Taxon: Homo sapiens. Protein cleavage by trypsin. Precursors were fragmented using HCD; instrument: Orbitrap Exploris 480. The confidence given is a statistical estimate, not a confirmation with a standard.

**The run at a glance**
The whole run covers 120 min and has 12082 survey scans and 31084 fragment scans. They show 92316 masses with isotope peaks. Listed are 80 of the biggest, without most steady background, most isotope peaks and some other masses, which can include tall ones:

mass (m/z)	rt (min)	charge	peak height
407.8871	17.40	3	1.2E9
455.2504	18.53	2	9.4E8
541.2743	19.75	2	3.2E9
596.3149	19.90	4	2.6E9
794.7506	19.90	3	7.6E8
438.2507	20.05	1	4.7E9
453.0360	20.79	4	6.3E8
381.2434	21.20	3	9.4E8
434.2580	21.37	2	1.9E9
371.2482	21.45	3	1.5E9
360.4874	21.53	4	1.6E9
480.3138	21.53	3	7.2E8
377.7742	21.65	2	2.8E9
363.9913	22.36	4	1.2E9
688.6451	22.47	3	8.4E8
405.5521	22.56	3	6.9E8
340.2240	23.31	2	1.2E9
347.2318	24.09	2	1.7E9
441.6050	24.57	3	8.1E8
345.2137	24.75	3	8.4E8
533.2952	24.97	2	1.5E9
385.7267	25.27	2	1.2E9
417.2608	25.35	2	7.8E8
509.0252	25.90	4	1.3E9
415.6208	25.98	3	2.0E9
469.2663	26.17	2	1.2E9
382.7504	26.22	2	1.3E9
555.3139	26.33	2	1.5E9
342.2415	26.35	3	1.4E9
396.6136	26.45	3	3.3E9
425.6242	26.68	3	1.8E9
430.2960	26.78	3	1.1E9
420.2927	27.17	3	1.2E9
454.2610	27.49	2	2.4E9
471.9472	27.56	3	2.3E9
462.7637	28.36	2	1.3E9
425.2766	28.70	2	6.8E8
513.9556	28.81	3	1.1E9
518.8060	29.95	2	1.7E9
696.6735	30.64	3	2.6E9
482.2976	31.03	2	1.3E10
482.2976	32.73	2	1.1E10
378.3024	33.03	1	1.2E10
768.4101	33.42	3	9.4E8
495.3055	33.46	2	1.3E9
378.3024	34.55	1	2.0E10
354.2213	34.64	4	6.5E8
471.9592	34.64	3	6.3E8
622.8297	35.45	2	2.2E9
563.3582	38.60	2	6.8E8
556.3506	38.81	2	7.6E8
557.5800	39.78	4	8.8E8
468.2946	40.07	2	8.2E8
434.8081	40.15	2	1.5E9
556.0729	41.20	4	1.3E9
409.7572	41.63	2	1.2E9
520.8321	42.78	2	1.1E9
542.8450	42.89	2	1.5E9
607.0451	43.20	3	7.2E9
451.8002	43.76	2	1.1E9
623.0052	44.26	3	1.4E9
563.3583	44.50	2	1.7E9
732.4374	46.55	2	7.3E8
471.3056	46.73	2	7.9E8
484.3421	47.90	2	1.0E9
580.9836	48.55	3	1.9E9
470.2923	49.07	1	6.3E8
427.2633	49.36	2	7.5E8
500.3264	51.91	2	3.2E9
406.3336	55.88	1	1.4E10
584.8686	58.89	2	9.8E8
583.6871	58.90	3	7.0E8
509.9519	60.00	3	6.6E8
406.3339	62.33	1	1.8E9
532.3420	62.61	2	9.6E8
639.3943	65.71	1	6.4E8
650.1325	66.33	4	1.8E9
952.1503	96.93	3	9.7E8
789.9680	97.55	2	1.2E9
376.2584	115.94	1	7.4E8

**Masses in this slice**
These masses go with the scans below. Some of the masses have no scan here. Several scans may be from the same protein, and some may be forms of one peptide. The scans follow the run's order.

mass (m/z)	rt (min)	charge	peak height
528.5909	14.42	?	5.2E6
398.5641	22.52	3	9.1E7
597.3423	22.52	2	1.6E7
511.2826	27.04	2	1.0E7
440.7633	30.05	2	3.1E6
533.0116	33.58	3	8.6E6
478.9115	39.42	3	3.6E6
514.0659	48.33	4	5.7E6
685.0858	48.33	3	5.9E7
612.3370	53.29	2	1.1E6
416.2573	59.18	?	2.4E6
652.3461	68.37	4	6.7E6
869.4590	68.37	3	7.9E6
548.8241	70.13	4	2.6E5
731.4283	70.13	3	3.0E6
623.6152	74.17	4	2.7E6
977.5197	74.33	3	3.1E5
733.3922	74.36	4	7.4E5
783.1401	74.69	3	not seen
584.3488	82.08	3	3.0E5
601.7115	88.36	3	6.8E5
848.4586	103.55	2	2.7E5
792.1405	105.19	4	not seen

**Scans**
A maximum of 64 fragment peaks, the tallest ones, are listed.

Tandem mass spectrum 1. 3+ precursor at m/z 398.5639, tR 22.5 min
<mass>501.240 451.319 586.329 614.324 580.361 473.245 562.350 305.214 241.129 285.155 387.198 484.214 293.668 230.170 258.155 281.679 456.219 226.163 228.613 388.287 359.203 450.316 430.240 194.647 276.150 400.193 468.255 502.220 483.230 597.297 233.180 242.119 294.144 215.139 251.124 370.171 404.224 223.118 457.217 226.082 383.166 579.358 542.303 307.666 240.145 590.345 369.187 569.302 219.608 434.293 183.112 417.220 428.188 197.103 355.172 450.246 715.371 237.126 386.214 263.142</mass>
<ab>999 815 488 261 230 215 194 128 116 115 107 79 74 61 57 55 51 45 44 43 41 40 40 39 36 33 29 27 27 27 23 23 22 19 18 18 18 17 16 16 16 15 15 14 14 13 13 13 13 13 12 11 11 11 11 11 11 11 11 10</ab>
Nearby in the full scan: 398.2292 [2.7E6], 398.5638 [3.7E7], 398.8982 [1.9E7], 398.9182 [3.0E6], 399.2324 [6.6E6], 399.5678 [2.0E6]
Labelled peaks: [(451.32, "y1"), (226.16, "y1(2+)"), (580.36, "y2"), (258.16, "b2"), (387.20, "b3"), (501.24, "b4"), (251.12, "b4(2+)"), (614.32, "b5"), (307.67, "b5(2+)"), (434.29, "y1-NH3"), (562.35, "y2-H2O"), (281.68, "y2-H2O(2+)"), (240.15, "b2-H2O"), (241.13, "b2-NH3"), (369.19, "b3-H2O"), (370.17, "b3-NH3"), (483.23, "b4-H2O"), (484.21, "b4-NH3"), (242.12, "b4-H2O(2+)"), (597.30, "b5-NH3"), (359.20, "a3"), (473.25, "a4"), (586.33, "a5"), (400.19, "internal REN"), (305.21, "tag ion")]
Peptide call: TRENLEK[+304.2071] [98%]
Source protein: Caveolae-associated protein 1 (CAVIN1, Q6NZI2) (or a close relative)

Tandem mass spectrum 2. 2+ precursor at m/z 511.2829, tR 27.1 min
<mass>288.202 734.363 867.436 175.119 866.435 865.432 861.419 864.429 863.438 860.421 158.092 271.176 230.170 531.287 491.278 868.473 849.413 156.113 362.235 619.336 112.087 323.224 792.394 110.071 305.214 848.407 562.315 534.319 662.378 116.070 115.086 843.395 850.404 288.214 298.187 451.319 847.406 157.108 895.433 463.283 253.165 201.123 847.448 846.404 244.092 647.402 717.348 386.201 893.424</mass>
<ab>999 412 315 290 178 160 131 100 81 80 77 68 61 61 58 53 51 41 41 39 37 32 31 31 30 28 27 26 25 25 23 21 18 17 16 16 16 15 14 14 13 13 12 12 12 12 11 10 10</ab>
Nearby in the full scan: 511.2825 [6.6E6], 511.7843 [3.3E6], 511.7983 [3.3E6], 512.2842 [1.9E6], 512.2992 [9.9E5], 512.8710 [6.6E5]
Labelled peaks: [(175.12, "y1"), (288.20, "y2"), (531.29, "y5"), (362.24, "b1"), (491.28, "b2"), (562.32, "b3"), (619.34, "b4"), (734.36, "b5"), (847.45, "b6"), (157.11, "y1-H2O"), (158.09, "y1-NH3"), (271.18, "y2-NH3"), (386.20, "y3-NH3"), (463.28, "a2"), (534.32, "a3"), (244.09, "internal AGD"), (112.09, "imm R-NH3"), (305.21, "tag ion")]
Peptide call: [+304.2071]-GEAGDLR [90%]
Source protein: Caveolae-associated protein 1 (CAVIN1, Q6NZI2)

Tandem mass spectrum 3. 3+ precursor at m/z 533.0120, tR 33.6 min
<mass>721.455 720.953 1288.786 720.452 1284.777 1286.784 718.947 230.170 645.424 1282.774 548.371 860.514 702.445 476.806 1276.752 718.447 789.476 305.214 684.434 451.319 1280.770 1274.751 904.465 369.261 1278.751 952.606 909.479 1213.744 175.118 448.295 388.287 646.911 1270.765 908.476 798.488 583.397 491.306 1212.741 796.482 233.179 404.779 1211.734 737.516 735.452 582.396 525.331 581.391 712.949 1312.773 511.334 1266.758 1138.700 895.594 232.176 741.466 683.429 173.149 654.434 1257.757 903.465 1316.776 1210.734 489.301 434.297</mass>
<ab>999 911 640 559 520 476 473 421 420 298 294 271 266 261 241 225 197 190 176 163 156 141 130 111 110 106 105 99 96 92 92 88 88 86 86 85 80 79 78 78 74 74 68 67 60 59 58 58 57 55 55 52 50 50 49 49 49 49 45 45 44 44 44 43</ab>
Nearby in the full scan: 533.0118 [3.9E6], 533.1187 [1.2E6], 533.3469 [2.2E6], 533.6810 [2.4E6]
Labelled peaks: [(451.32, "y1"), (548.37, "y2"), (645.42, "y3"), (702.45, "y4"), (789.48, "y5"), (860.51, "y6"), (737.52, "b1"), (369.26, "b1(2+)"), (404.78, "b2(2+)"), (448.30, "b3(2+)"), (952.61, "b4"), (476.81, "b4(2+)"), (525.33, "b5(2+)"), (684.43, "y4-H2O"), (305.21, "tag ion")]
Peptide call: [+304.2071]-K[+304.2071]ASGPPK[+304.2071] [99%]
Source protein: Cysteine-rich protein 2 (CRIP2, P52943)

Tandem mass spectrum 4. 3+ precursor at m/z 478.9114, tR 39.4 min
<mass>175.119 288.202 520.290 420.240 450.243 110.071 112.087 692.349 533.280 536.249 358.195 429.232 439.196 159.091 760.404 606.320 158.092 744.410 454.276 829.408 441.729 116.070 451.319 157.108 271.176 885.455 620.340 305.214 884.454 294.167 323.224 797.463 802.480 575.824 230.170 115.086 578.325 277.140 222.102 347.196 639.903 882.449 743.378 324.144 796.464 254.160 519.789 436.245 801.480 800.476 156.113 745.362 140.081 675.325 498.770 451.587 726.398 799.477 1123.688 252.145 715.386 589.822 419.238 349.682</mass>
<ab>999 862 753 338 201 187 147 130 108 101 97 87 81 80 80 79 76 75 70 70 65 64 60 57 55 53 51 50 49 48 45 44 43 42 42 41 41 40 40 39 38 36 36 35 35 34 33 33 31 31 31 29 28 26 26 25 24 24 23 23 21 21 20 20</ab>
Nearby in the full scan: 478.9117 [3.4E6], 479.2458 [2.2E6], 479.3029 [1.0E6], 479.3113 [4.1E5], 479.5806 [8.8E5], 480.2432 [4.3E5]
Labelled peaks: [(175.12, "y1"), (288.20, "y2"), (439.20, "y3"), (536.25, "y4"), (692.35, "y5"), (829.41, "y6"), (277.14, "y6(3+)"), (420.24, "b1"), (606.32, "b2"), (743.38, "b3"), (450.24, "b4(2+)"), (498.77, "b5(2+)"), (157.11, "y1-H2O"), (158.09, "y1-NH3"), (271.18, "y2-NH3"), (675.33, "y5-NH3"), (882.45, "b4-NH3"), (441.73, "b4-NH3(2+)"), (578.33, "a2"), (715.39, "a3"), (254.16, "internal RP"), (294.17, "internal HR"), (324.14, "internal WH"), (110.07, "imm H"), (112.09, "imm R-NH3"), (159.09, "imm W"), (305.21, "tag ion")]
Peptide call: [+304.2071]-DWHRPC[+47.9847]LR [90%]
Source protein: Cysteine-rich protein 2 (CRIP2, P52943)

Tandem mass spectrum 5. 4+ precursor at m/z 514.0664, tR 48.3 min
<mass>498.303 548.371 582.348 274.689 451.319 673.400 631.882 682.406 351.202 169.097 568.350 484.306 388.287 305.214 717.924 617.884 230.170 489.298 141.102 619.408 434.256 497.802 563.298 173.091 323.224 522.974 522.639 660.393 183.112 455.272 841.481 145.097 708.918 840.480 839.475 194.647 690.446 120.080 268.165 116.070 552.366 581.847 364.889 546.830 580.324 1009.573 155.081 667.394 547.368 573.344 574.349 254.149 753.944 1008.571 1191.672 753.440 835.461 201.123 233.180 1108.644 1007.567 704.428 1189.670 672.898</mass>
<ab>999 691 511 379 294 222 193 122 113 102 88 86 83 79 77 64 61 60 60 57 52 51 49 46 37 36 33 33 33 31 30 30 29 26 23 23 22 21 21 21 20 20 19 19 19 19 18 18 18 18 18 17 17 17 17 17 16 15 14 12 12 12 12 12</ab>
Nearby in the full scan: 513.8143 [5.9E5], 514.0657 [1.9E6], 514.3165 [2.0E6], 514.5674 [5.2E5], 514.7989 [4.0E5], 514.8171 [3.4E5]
Labelled peaks: [(451.32, "y1"), (548.37, "y2"), (274.69, "y2(2+)"), (619.41, "y3"), (690.45, "y4"), (434.26, "b1"), (563.30, "b2"), (498.30, "b3(2+)"), (546.83, "b4(2+)"), (582.35, "b5(2+)"), (631.88, "b6(2+)"), (682.41, "b7(2+)"), (717.92, "b8(2+)"), (753.44, "b9(2+)"), (489.30, "b3-H2O(2+)"), (573.34, "b5-H2O(2+)"), (673.40, "b7-H2O(2+)"), (708.92, "b8-H2O(2+)"), (141.10, "internal PA-CO"), (145.10, "internal TA-CO"), (155.08, "internal TA-H2O"), (169.10, "internal PA"), (173.09, "internal TA"), (183.11, "internal VT-H2O"), (201.12, "internal VT"), (268.17, "internal PAV"), (305.21, "tag ion"), (753.94, "b9(2+)+i")]
Peptide call: [+304.2071]-EEK[+304.2071]PAVTAAPK[+304.2071] [99%]
Source protein: Alpha-crystallin B chain (CRYAB, P02511)

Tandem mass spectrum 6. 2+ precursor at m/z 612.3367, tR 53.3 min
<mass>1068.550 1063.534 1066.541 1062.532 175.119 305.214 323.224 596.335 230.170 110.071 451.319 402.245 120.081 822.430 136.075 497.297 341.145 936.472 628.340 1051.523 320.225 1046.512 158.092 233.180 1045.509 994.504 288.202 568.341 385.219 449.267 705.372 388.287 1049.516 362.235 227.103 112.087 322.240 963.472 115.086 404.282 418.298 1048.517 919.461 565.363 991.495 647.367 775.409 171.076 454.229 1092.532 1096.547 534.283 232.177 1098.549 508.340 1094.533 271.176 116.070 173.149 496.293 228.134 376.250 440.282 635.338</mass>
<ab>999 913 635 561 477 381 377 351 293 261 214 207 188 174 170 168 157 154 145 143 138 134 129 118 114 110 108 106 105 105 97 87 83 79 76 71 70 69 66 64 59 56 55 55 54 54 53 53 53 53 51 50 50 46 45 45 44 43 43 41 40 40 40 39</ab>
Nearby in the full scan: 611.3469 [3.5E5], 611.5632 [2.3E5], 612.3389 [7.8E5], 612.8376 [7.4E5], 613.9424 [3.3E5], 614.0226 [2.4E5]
Labelled peaks: [(175.12, "y1"), (288.20, "y2"), (402.25, "y3"), (628.34, "y5"), (775.41, "y6"), (362.24, "b1"), (449.27, "b2"), (596.34, "b3"), (822.43, "b5"), (936.47, "b6"), (158.09, "y1-NH3"), (271.18, "y2-NH3"), (385.22, "y3-NH3"), (568.34, "a3"), (341.15, "internal PEN"), (454.23, "internal PENL"), (112.09, "imm R-NH3"), (120.08, "imm F"), (305.21, "tag ion")]
Peptide call: [+304.2071]-GSFPENLR [99%]
Source protein: HLA class II histocompatibility antigen gamma chain (CD74, P04233)

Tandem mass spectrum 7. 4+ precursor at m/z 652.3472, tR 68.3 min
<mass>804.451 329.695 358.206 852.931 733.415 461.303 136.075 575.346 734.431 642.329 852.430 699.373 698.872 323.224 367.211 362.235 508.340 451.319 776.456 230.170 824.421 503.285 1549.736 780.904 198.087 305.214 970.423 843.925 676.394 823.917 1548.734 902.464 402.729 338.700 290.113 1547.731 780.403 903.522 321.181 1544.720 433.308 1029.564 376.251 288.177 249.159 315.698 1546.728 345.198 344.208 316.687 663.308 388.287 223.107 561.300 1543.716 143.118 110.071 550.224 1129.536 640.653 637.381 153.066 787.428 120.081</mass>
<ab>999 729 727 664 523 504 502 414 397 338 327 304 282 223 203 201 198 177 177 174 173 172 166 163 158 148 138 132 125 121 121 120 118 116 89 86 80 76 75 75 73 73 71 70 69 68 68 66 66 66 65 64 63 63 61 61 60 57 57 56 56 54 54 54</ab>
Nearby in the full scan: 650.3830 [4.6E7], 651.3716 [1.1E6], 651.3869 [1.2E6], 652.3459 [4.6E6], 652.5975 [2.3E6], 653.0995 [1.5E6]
Labelled peaks: [(451.32, "y1"), (508.34, "y2"), (637.38, "y3"), (734.43, "y4"), (503.29, "y6(2+)"), (642.33, "y8(2+)"), (698.87, "y9(2+)"), (780.40, "y10(2+)"), (823.92, "y11(2+)"), (852.43, "y12(2+)"), (362.24, "b1"), (461.30, "b2"), (575.35, "b3"), (676.39, "b4"), (733.42, "b5"), (804.45, "b6"), (903.52, "b7"), (787.43, "b6-NH3"), (1029.56, "b9-H2O"), (433.31, "a2"), (776.46, "a6"), (550.22, "internal YDRD"), (136.08, "imm Y"), (305.21, "tag ion"), (699.37, "y9(2+)+i"), (824.42, "y11(2+)+i"), (852.93, "y12(2+)+i")]
Peptide call: [+304.2071]-GVNTGAVGSYIYDRDPEGK[+304.2071] [99%]
Source protein: Cysteine-rich protein 2 (CRIP2, P52943)

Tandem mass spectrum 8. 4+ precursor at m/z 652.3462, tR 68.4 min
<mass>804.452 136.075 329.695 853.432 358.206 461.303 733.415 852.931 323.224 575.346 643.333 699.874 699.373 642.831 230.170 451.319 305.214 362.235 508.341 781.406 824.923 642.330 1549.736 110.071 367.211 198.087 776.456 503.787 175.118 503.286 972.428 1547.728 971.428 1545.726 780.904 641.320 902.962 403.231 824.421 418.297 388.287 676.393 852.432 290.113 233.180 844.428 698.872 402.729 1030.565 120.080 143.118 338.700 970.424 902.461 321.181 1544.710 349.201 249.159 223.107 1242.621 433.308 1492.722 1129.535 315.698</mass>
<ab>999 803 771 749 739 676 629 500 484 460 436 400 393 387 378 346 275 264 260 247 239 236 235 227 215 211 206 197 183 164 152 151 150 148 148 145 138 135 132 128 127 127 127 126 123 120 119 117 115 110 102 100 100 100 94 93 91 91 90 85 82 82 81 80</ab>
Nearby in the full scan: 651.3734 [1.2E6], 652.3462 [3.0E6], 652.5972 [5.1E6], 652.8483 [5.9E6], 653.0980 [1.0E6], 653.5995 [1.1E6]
Same precursor as scan 7 and at about the same time. Recurring here: scan 7's b5, b6, y1, y2, y6(2+), y8(2+), y9(2+) and y12(2+).
Labelled peaks: [(451.32, "y1"), (508.34, "y2"), (503.29, "y6(2+)"), (642.33, "y8(2+)"), (698.87, "y9(2+)"), (852.43, "y12(2+)"), (362.24, "b1"), (461.30, "b2"), (575.35, "b3"), (676.39, "b4"), (733.42, "b5"), (804.45, "b6"), (433.31, "a2"), (776.46, "a6"), (136.08, "imm Y"), (305.21, "tag ion"), (503.79, "y6(2+)+i")]
Peptide call: [+304.2071]-GVNTGAVGSYIYDRDPEGK[+304.2071] [99%]
Source protein: Cysteine-rich protein 2 (CRIP2, P52943)

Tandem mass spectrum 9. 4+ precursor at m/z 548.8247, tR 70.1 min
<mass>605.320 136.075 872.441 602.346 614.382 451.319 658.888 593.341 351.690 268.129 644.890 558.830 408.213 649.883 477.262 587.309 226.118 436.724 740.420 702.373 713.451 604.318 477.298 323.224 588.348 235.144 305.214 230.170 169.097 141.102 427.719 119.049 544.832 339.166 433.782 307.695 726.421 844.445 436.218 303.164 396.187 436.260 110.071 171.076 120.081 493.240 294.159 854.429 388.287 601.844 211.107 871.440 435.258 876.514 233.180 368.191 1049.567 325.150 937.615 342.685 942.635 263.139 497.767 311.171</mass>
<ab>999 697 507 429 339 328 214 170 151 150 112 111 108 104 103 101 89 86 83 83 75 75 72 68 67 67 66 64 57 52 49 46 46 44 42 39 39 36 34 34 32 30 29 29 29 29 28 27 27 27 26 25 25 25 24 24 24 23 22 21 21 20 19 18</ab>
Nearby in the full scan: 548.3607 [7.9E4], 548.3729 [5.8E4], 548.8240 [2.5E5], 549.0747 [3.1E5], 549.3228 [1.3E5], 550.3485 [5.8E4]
Labelled peaks: [(451.32, "y1"), (614.38, "y2"), (307.70, "y2(2+)"), (713.45, "y3"), (876.51, "y4"), (433.78, "b2(2+)"), (477.30, "b3(2+)"), (558.83, "b4(2+)"), (602.35, "b5(2+)"), (658.89, "b6(2+)"), (740.42, "b7(2+)"), (593.34, "b5-H2O(2+)"), (649.88, "b6-H2O(2+)"), (235.14, "internal YV-CO"), (263.14, "internal YV"), (136.08, "imm Y"), (305.21, "tag ion")]
Peptide call: [+304.2071]-K[+304.2071]ESYSIYVYK[+304.2071] [99%]
Source protein: Histone H2B type 1-J (H2BC11, P06899) (or a close relative)

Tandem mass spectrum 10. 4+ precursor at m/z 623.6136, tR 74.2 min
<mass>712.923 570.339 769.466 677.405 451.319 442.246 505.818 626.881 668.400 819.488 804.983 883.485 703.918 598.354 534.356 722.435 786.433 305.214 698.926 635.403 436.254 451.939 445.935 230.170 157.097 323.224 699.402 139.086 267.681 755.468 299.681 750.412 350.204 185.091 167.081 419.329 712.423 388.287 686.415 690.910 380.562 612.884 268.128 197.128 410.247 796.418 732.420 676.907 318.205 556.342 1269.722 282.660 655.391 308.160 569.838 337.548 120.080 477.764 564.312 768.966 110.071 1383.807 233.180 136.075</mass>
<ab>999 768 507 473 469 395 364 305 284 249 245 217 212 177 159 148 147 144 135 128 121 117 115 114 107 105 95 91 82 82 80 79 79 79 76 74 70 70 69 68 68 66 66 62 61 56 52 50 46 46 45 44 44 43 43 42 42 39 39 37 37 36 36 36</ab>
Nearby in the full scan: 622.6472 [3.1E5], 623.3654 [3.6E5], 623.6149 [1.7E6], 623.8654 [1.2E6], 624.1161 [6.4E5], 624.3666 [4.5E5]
Labelled peaks: [(451.32, "y1"), (598.35, "y2"), (299.68, "y2(2+)"), (699.40, "y3"), (350.20, "y3(2+)"), (786.43, "y4"), (883.49, "y5"), (442.25, "y5(2+)"), (477.76, "y6(2+)"), (436.25, "b1"), (564.31, "b2"), (570.34, "b4(2+)"), (626.88, "b5(2+)"), (677.41, "b6(2+)"), (712.92, "b7(2+)"), (769.47, "b8(2+)"), (804.98, "b9(2+)"), (534.36, "y2-CH4SO"), (267.68, "y2-CH4SO(2+)"), (635.40, "y3-CH4SO"), (318.21, "y3-CH4SO(2+)"), (722.44, "y4-CH4SO"), (819.49, "y5-CH4SO"), (410.25, "y5-CH4SO(2+)"), (668.40, "b6-H2O(2+)"), (703.92, "b7-H2O(2+)"), (157.10, "internal PS-CO"), (167.08, "internal PS-H2O"), (185.09, "internal PS"), (305.21, "tag ion")]
Peptide call: [+304.2071]-MQK[+304.2071]E[+14.0157]ITALAPSTM[+15.9949]K[+304.2071] [85%] or another sequence or form [15%]
Source protein: Actin, cytoplasmic 2 (ACTG1, P63261) (or a close relative)

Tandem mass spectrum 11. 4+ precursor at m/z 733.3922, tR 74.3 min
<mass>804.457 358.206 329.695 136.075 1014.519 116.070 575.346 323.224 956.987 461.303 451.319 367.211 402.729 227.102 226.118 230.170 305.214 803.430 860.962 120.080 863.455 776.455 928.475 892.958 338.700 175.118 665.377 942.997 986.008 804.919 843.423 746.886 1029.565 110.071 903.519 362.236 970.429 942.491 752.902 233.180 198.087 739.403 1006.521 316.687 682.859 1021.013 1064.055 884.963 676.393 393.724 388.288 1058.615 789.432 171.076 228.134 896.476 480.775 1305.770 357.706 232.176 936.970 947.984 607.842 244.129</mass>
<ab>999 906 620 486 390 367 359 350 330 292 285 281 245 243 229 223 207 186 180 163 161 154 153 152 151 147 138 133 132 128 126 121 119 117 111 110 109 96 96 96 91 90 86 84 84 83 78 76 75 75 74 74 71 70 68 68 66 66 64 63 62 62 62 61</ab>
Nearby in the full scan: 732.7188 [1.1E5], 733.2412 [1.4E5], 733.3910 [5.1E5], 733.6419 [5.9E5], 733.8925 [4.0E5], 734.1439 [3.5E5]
Compared with scan 7, the neutral mass is about 324.18 Da heavier. Recurring here: scan 7's b1, b2, b3, b4, b6 and b7. Shifted by that mass, divided by the ion's charge: scan 7's y4 to 1058.62 (y7 here), y6(2+) to 665.38 (y9(2+) here), y9(2+) to 860.96 (y12(2+) here), y10(2+) to 942.49 (y13(2+) here), y11(2+) to 986.01 (y14(2+) here).
Labelled peaks: [(116.07, "y1"), (244.13, "y2"), (1058.62, "y7"), (665.38, "y9(2+)"), (860.96, "y12(2+)"), (942.49, "y13(2+)"), (986.01, "y14(2+)"), (1014.52, "y15(2+)"), (1064.06, "y16(2+)"), (362.24, "b1"), (461.30, "b2"), (575.35, "b3"), (676.39, "b4"), (804.46, "b6"), (903.52, "b7"), (936.97, "b15(2+)"), (863.46, "b19(3+)"), (896.48, "b20(3+)"), (226.12, "y2-H2O"), (227.10, "y2-NH3"), (1029.57, "b9-H2O"), (776.46, "a6"), (228.13, "internal VQ"), (136.08, "imm Y"), (305.21, "tag ion"), (943.00, "y13(2+)+i")]
Peptide call: [+304.2071]-GVNTGAVGSYIYDRDPEGK[+304.2071]VQP [99%]
Source protein: Cysteine-rich protein 2 (CRIP2, P52943)

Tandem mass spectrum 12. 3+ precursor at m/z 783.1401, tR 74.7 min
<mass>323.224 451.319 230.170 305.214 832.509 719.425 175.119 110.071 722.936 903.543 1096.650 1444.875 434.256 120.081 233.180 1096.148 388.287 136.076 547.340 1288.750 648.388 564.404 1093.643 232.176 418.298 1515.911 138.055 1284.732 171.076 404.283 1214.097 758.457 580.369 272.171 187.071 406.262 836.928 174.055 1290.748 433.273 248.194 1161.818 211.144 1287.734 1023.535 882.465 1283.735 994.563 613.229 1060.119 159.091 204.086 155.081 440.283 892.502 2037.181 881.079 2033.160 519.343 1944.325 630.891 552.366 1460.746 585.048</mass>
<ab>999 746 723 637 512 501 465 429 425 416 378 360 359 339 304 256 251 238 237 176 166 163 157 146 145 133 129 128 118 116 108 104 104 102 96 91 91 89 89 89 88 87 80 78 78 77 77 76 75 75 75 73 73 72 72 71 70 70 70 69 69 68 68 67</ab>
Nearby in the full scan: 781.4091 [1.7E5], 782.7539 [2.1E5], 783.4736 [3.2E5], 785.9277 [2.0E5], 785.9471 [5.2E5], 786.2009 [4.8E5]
Labelled peaks: [(451.32, "y1"), (564.40, "y2"), (580.37, "y4(2+)"), (630.89, "y5(2+)"), (1444.88, "y7"), (722.94, "y7(2+)"), (1515.91, "y8"), (758.46, "y8(2+)"), (434.26, "b1"), (547.34, "b2"), (648.39, "b3"), (719.43, "b4"), (832.51, "b5"), (903.54, "b6"), (892.50, "b11(2+)"), (406.26, "a1"), (519.34, "a2"), (305.21, "tag ion")]
Peptide call: [+304.2071]-EITALAPSTM[+31.9898]K[+304.2071]IK[+304.2071] [90%]
Source protein: Actin, cytoplasmic 2 (ACTG1, P63261) (or a close relative)

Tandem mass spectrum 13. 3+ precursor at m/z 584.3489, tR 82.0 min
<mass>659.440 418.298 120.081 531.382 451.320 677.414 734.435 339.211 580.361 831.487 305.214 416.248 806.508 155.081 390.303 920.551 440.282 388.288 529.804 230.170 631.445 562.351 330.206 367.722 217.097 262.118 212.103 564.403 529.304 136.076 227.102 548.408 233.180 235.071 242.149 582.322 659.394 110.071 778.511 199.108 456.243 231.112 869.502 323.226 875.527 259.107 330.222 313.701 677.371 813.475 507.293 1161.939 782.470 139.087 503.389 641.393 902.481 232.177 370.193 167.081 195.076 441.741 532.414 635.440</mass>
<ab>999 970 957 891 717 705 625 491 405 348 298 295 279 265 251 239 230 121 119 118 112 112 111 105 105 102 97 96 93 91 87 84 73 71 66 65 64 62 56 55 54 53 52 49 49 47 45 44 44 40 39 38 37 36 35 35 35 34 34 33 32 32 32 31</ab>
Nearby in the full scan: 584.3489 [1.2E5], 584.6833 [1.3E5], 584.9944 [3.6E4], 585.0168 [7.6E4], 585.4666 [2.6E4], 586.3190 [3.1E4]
Labelled peaks: [(451.32, "y1"), (580.36, "y2"), (677.41, "y3"), (339.21, "y3(2+)"), (734.44, "y4"), (367.72, "y4(2+)"), (831.49, "y5"), (416.25, "y5(2+)"), (418.30, "b1"), (531.38, "b2"), (659.44, "b3"), (806.51, "b4"), (920.55, "b5"), (562.35, "y2-H2O"), (330.21, "y3-H2O(2+)"), (813.48, "y5-H2O"), (390.30, "a1"), (503.39, "a2"), (631.45, "a3"), (778.51, "a4"), (155.08, "internal PG"), (199.11, "internal PE-CO"), (212.10, "internal NP"), (227.10, "internal PE"), (242.15, "internal IQ"), (262.12, "internal FN"), (120.08, "imm F"), (305.21, "tag ion")]
Peptide call: [+304.2071]-IIQFNPGPEK[+304.2071] [99%]
Source protein: Glucosamine-6-phosphate deaminase 1 (GNPDA1, P46926)

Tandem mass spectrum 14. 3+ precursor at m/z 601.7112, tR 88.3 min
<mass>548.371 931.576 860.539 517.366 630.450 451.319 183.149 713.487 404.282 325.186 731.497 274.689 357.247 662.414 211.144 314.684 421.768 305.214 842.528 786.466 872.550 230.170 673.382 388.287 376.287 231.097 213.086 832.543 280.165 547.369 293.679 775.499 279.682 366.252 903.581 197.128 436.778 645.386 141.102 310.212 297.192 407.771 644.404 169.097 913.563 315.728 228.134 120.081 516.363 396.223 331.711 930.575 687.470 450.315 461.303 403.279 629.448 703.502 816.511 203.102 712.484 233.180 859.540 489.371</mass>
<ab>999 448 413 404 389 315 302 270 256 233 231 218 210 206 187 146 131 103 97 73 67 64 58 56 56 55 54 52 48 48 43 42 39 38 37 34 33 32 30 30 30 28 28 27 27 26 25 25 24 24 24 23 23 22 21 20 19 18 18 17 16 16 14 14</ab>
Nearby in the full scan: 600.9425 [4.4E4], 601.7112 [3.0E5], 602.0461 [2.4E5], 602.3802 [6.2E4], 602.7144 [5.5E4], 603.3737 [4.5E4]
Labelled peaks: [(451.32, "y1"), (548.37, "y2"), (274.69, "y2(2+)"), (662.41, "y3"), (331.71, "y3(2+)"), (775.50, "y4"), (872.55, "y5"), (436.78, "y5(2+)"), (404.28, "b1"), (517.37, "b2"), (630.45, "b3"), (731.50, "b4"), (860.54, "b5"), (931.58, "b6"), (644.40, "y3-H2O"), (645.39, "y3-NH3"), (713.49, "b4-H2O"), (842.53, "b5-H2O"), (913.56, "b6-H2O"), (376.29, "a1"), (489.37, "a2"), (703.50, "a4"), (832.54, "a5"), (903.58, "a6"), (141.10, "internal AP-CO"), (169.10, "internal AP"), (183.15, "internal PL-CO"), (203.10, "internal TE-CO"), (211.14, "internal PL"), (213.09, "internal TE-H2O"), (228.13, "internal LN"), (231.10, "internal TE"), (325.19, "internal PLN"), (396.22, "internal APLN"), (305.21, "tag ion")]
Peptide call: [+304.2071]-VLLTEAPLNPK[+304.2071] [99%]
Source protein: Actin, cytoplasmic 2 (ACTG1, P63261) (or a close relative)

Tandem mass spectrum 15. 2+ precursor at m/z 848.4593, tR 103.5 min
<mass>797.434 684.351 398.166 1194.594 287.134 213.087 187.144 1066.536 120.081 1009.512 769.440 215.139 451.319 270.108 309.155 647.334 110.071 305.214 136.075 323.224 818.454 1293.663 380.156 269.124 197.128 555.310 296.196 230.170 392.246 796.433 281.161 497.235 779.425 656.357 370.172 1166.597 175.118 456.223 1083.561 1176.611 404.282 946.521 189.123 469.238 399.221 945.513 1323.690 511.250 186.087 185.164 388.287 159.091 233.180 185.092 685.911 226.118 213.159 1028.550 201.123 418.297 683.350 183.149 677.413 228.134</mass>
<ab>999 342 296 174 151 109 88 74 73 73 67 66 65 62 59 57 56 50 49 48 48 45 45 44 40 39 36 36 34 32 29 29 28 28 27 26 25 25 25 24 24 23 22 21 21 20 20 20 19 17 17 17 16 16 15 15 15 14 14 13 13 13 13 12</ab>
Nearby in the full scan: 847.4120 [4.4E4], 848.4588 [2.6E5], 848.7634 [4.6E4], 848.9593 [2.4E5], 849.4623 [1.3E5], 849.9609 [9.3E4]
Labelled peaks: [(189.12, "y2"), (392.25, "b1"), (555.31, "b2"), (684.35, "b3"), (797.43, "b4"), (1009.51, "b6"), (1066.54, "b7"), (1194.59, "b8"), (1293.66, "b9"), (779.43, "b4-H2O"), (656.36, "a3"), (769.44, "a4"), (1166.60, "a8"), (185.09, "internal PD-CO"), (185.16, "internal VI-CO"), (186.09, "internal GQ"), (187.14, "internal IT-CO"), (197.13, "internal IT-H2O"), (213.09, "internal PD"), (213.16, "internal VI"), (215.14, "internal IT"), (228.13, "internal QV"), (270.11, "internal PDG"), (398.17, "internal PDGQ"), (497.24, "internal PDGQV"), (136.08, "imm Y"), (305.21, "tag ion")]
Peptide call: [+304.2071]-SYELPDGQVITIG [99%]
Source protein: Actin, cytoplasmic 2 (ACTG1, P63261) (or a close relative)

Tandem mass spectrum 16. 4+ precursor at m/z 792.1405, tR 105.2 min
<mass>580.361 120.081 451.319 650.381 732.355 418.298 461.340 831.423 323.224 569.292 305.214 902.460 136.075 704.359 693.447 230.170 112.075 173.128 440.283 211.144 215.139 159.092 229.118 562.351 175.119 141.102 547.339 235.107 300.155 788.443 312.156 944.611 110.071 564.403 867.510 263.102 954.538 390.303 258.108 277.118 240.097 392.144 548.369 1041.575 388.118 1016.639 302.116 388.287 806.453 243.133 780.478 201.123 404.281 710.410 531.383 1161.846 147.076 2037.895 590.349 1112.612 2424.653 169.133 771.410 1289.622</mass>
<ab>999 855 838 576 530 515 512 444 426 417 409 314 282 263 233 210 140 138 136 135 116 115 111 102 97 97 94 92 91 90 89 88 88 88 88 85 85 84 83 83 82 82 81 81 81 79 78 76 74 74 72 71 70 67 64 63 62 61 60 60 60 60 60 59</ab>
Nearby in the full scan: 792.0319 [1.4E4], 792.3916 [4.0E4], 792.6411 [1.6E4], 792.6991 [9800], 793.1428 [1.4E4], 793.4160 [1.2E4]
Labelled peaks: [(451.32, "y1"), (580.36, "y2"), (693.45, "y3"), (780.48, "y4"), (867.51, "y5"), (954.54, "y6"), (1041.58, "y7"), (1112.61, "y8"), (418.30, "b1"), (569.29, "b2"), (732.36, "b3"), (831.42, "b4"), (902.46, "b5"), (562.35, "y2-H2O"), (390.30, "a1"), (704.36, "a3"), (173.13, "internal SL-CO"), (201.12, "internal SL"), (215.14, "internal LE-CO"), (229.12, "internal LD"), (235.11, "internal DF-CO"), (240.10, "internal EQ-H2O"), (243.13, "internal LE"), (258.11, "internal EQ"), (263.10, "internal DF"), (277.12, "internal FE"), (300.16, "internal ALD"), (392.14, "internal DFE"), (120.08, "imm F"), (136.08, "imm Y"), (305.21, "tag ion")]
Peptide call: [+304.2071]-LC[+47.9847]YVALDFEQEM[+15.9949]ATAASSSSLEK[+304.2071] [90%]
Source protein: Actin, cytoplasmic 2 (ACTG1, P63261) (or a close relative)

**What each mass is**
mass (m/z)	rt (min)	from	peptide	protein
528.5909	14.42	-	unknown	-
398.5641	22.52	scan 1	TRENLEK[+304.2071]	CAVIN1 (or a close relative)
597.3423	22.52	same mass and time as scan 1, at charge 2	TRENLEK[+304.2071]	CAVIN1 (or a close relative)
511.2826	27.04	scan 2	[+304.2071]-GEAGDLR	CAVIN1
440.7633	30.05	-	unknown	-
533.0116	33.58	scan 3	[+304.2071]-K[+304.2071]ASGPPK[+304.2071]	CRIP2
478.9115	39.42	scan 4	[+304.2071]-DWHRPC[+47.9847]LR	CRIP2
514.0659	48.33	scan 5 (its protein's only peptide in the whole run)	[+304.2071]-EEK[+304.2071]PAVTAAPK[+304.2071]	CRYAB (rests on one peptide)
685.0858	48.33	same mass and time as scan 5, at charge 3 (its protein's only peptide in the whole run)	[+304.2071]-EEK[+304.2071]PAVTAAPK[+304.2071]	CRYAB (rests on one peptide)
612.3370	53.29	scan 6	[+304.2071]-GSFPENLR	CD74
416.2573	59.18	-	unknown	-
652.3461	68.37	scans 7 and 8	[+304.2071]-GVNTGAVGSYIYDRDPEGK[+304.2071]	CRIP2
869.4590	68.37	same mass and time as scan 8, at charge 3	[+304.2071]-GVNTGAVGSYIYDRDPEGK[+304.2071]	CRIP2
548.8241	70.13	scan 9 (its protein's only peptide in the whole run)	[+304.2071]-K[+304.2071]ESYSIYVYK[+304.2071]	H2BC11 (or a close relative) (rests on one peptide)
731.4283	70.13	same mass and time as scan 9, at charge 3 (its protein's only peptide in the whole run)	[+304.2071]-K[+304.2071]ESYSIYVYK[+304.2071]	H2BC11 (or a close relative) (rests on one peptide)
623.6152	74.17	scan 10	[+304.2071]-MQK[+304.2071]E[+14.0157]ITALAPSTM[+15.9949]K[+304.2071]	ACTG1 (or a close relative)
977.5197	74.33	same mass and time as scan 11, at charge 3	[+304.2071]-GVNTGAVGSYIYDRDPEGK[+304.2071]VQP	CRIP2
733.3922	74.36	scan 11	[+304.2071]-GVNTGAVGSYIYDRDPEGK[+304.2071]VQP	CRIP2
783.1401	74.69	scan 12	[+304.2071]-EITALAPSTM[+31.9898]K[+304.2071]IK[+304.2071]	ACTG1 (or a close relative)
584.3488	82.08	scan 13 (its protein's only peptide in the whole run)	[+304.2071]-IIQFNPGPEK[+304.2071]	GNPDA1 (rests on one peptide)
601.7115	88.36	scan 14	[+304.2071]-VLLTEAPLNPK[+304.2071]	ACTG1 (or a close relative)
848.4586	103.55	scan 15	[+304.2071]-SYELPDGQVITIG	ACTG1 (or a close relative)
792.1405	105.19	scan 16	[+304.2071]-LC[+47.9847]YVALDFEQEM[+15.9949]ATAASSSSLEK[+304.2071]	ACTG1 (or a close relative)

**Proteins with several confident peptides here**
- Scans 1 and 2: 2 peptides of Caveolae-associated protein 1 (CAVIN1, Q6NZI2). These scans cover residues 248-254 and 356-362 of its 390 residues. 1 of the peptides could also come from a close relative.
- Scans 3, 4, 7, 8 and 11: 4 peptides of Cysteine-rich protein 2 (CRIP2, P52943). These scans cover residues 102-108, 145-152 and 187-208 of its 208 residues.
- Scans 10, 12, 14, 15 and 16: 5 peptides of Actin, cytoplasmic 2 (ACTG1, P63261). These scans cover residues 103-113, 216-251 and 313-328 of its 375 residues. Each could also come from a close relative.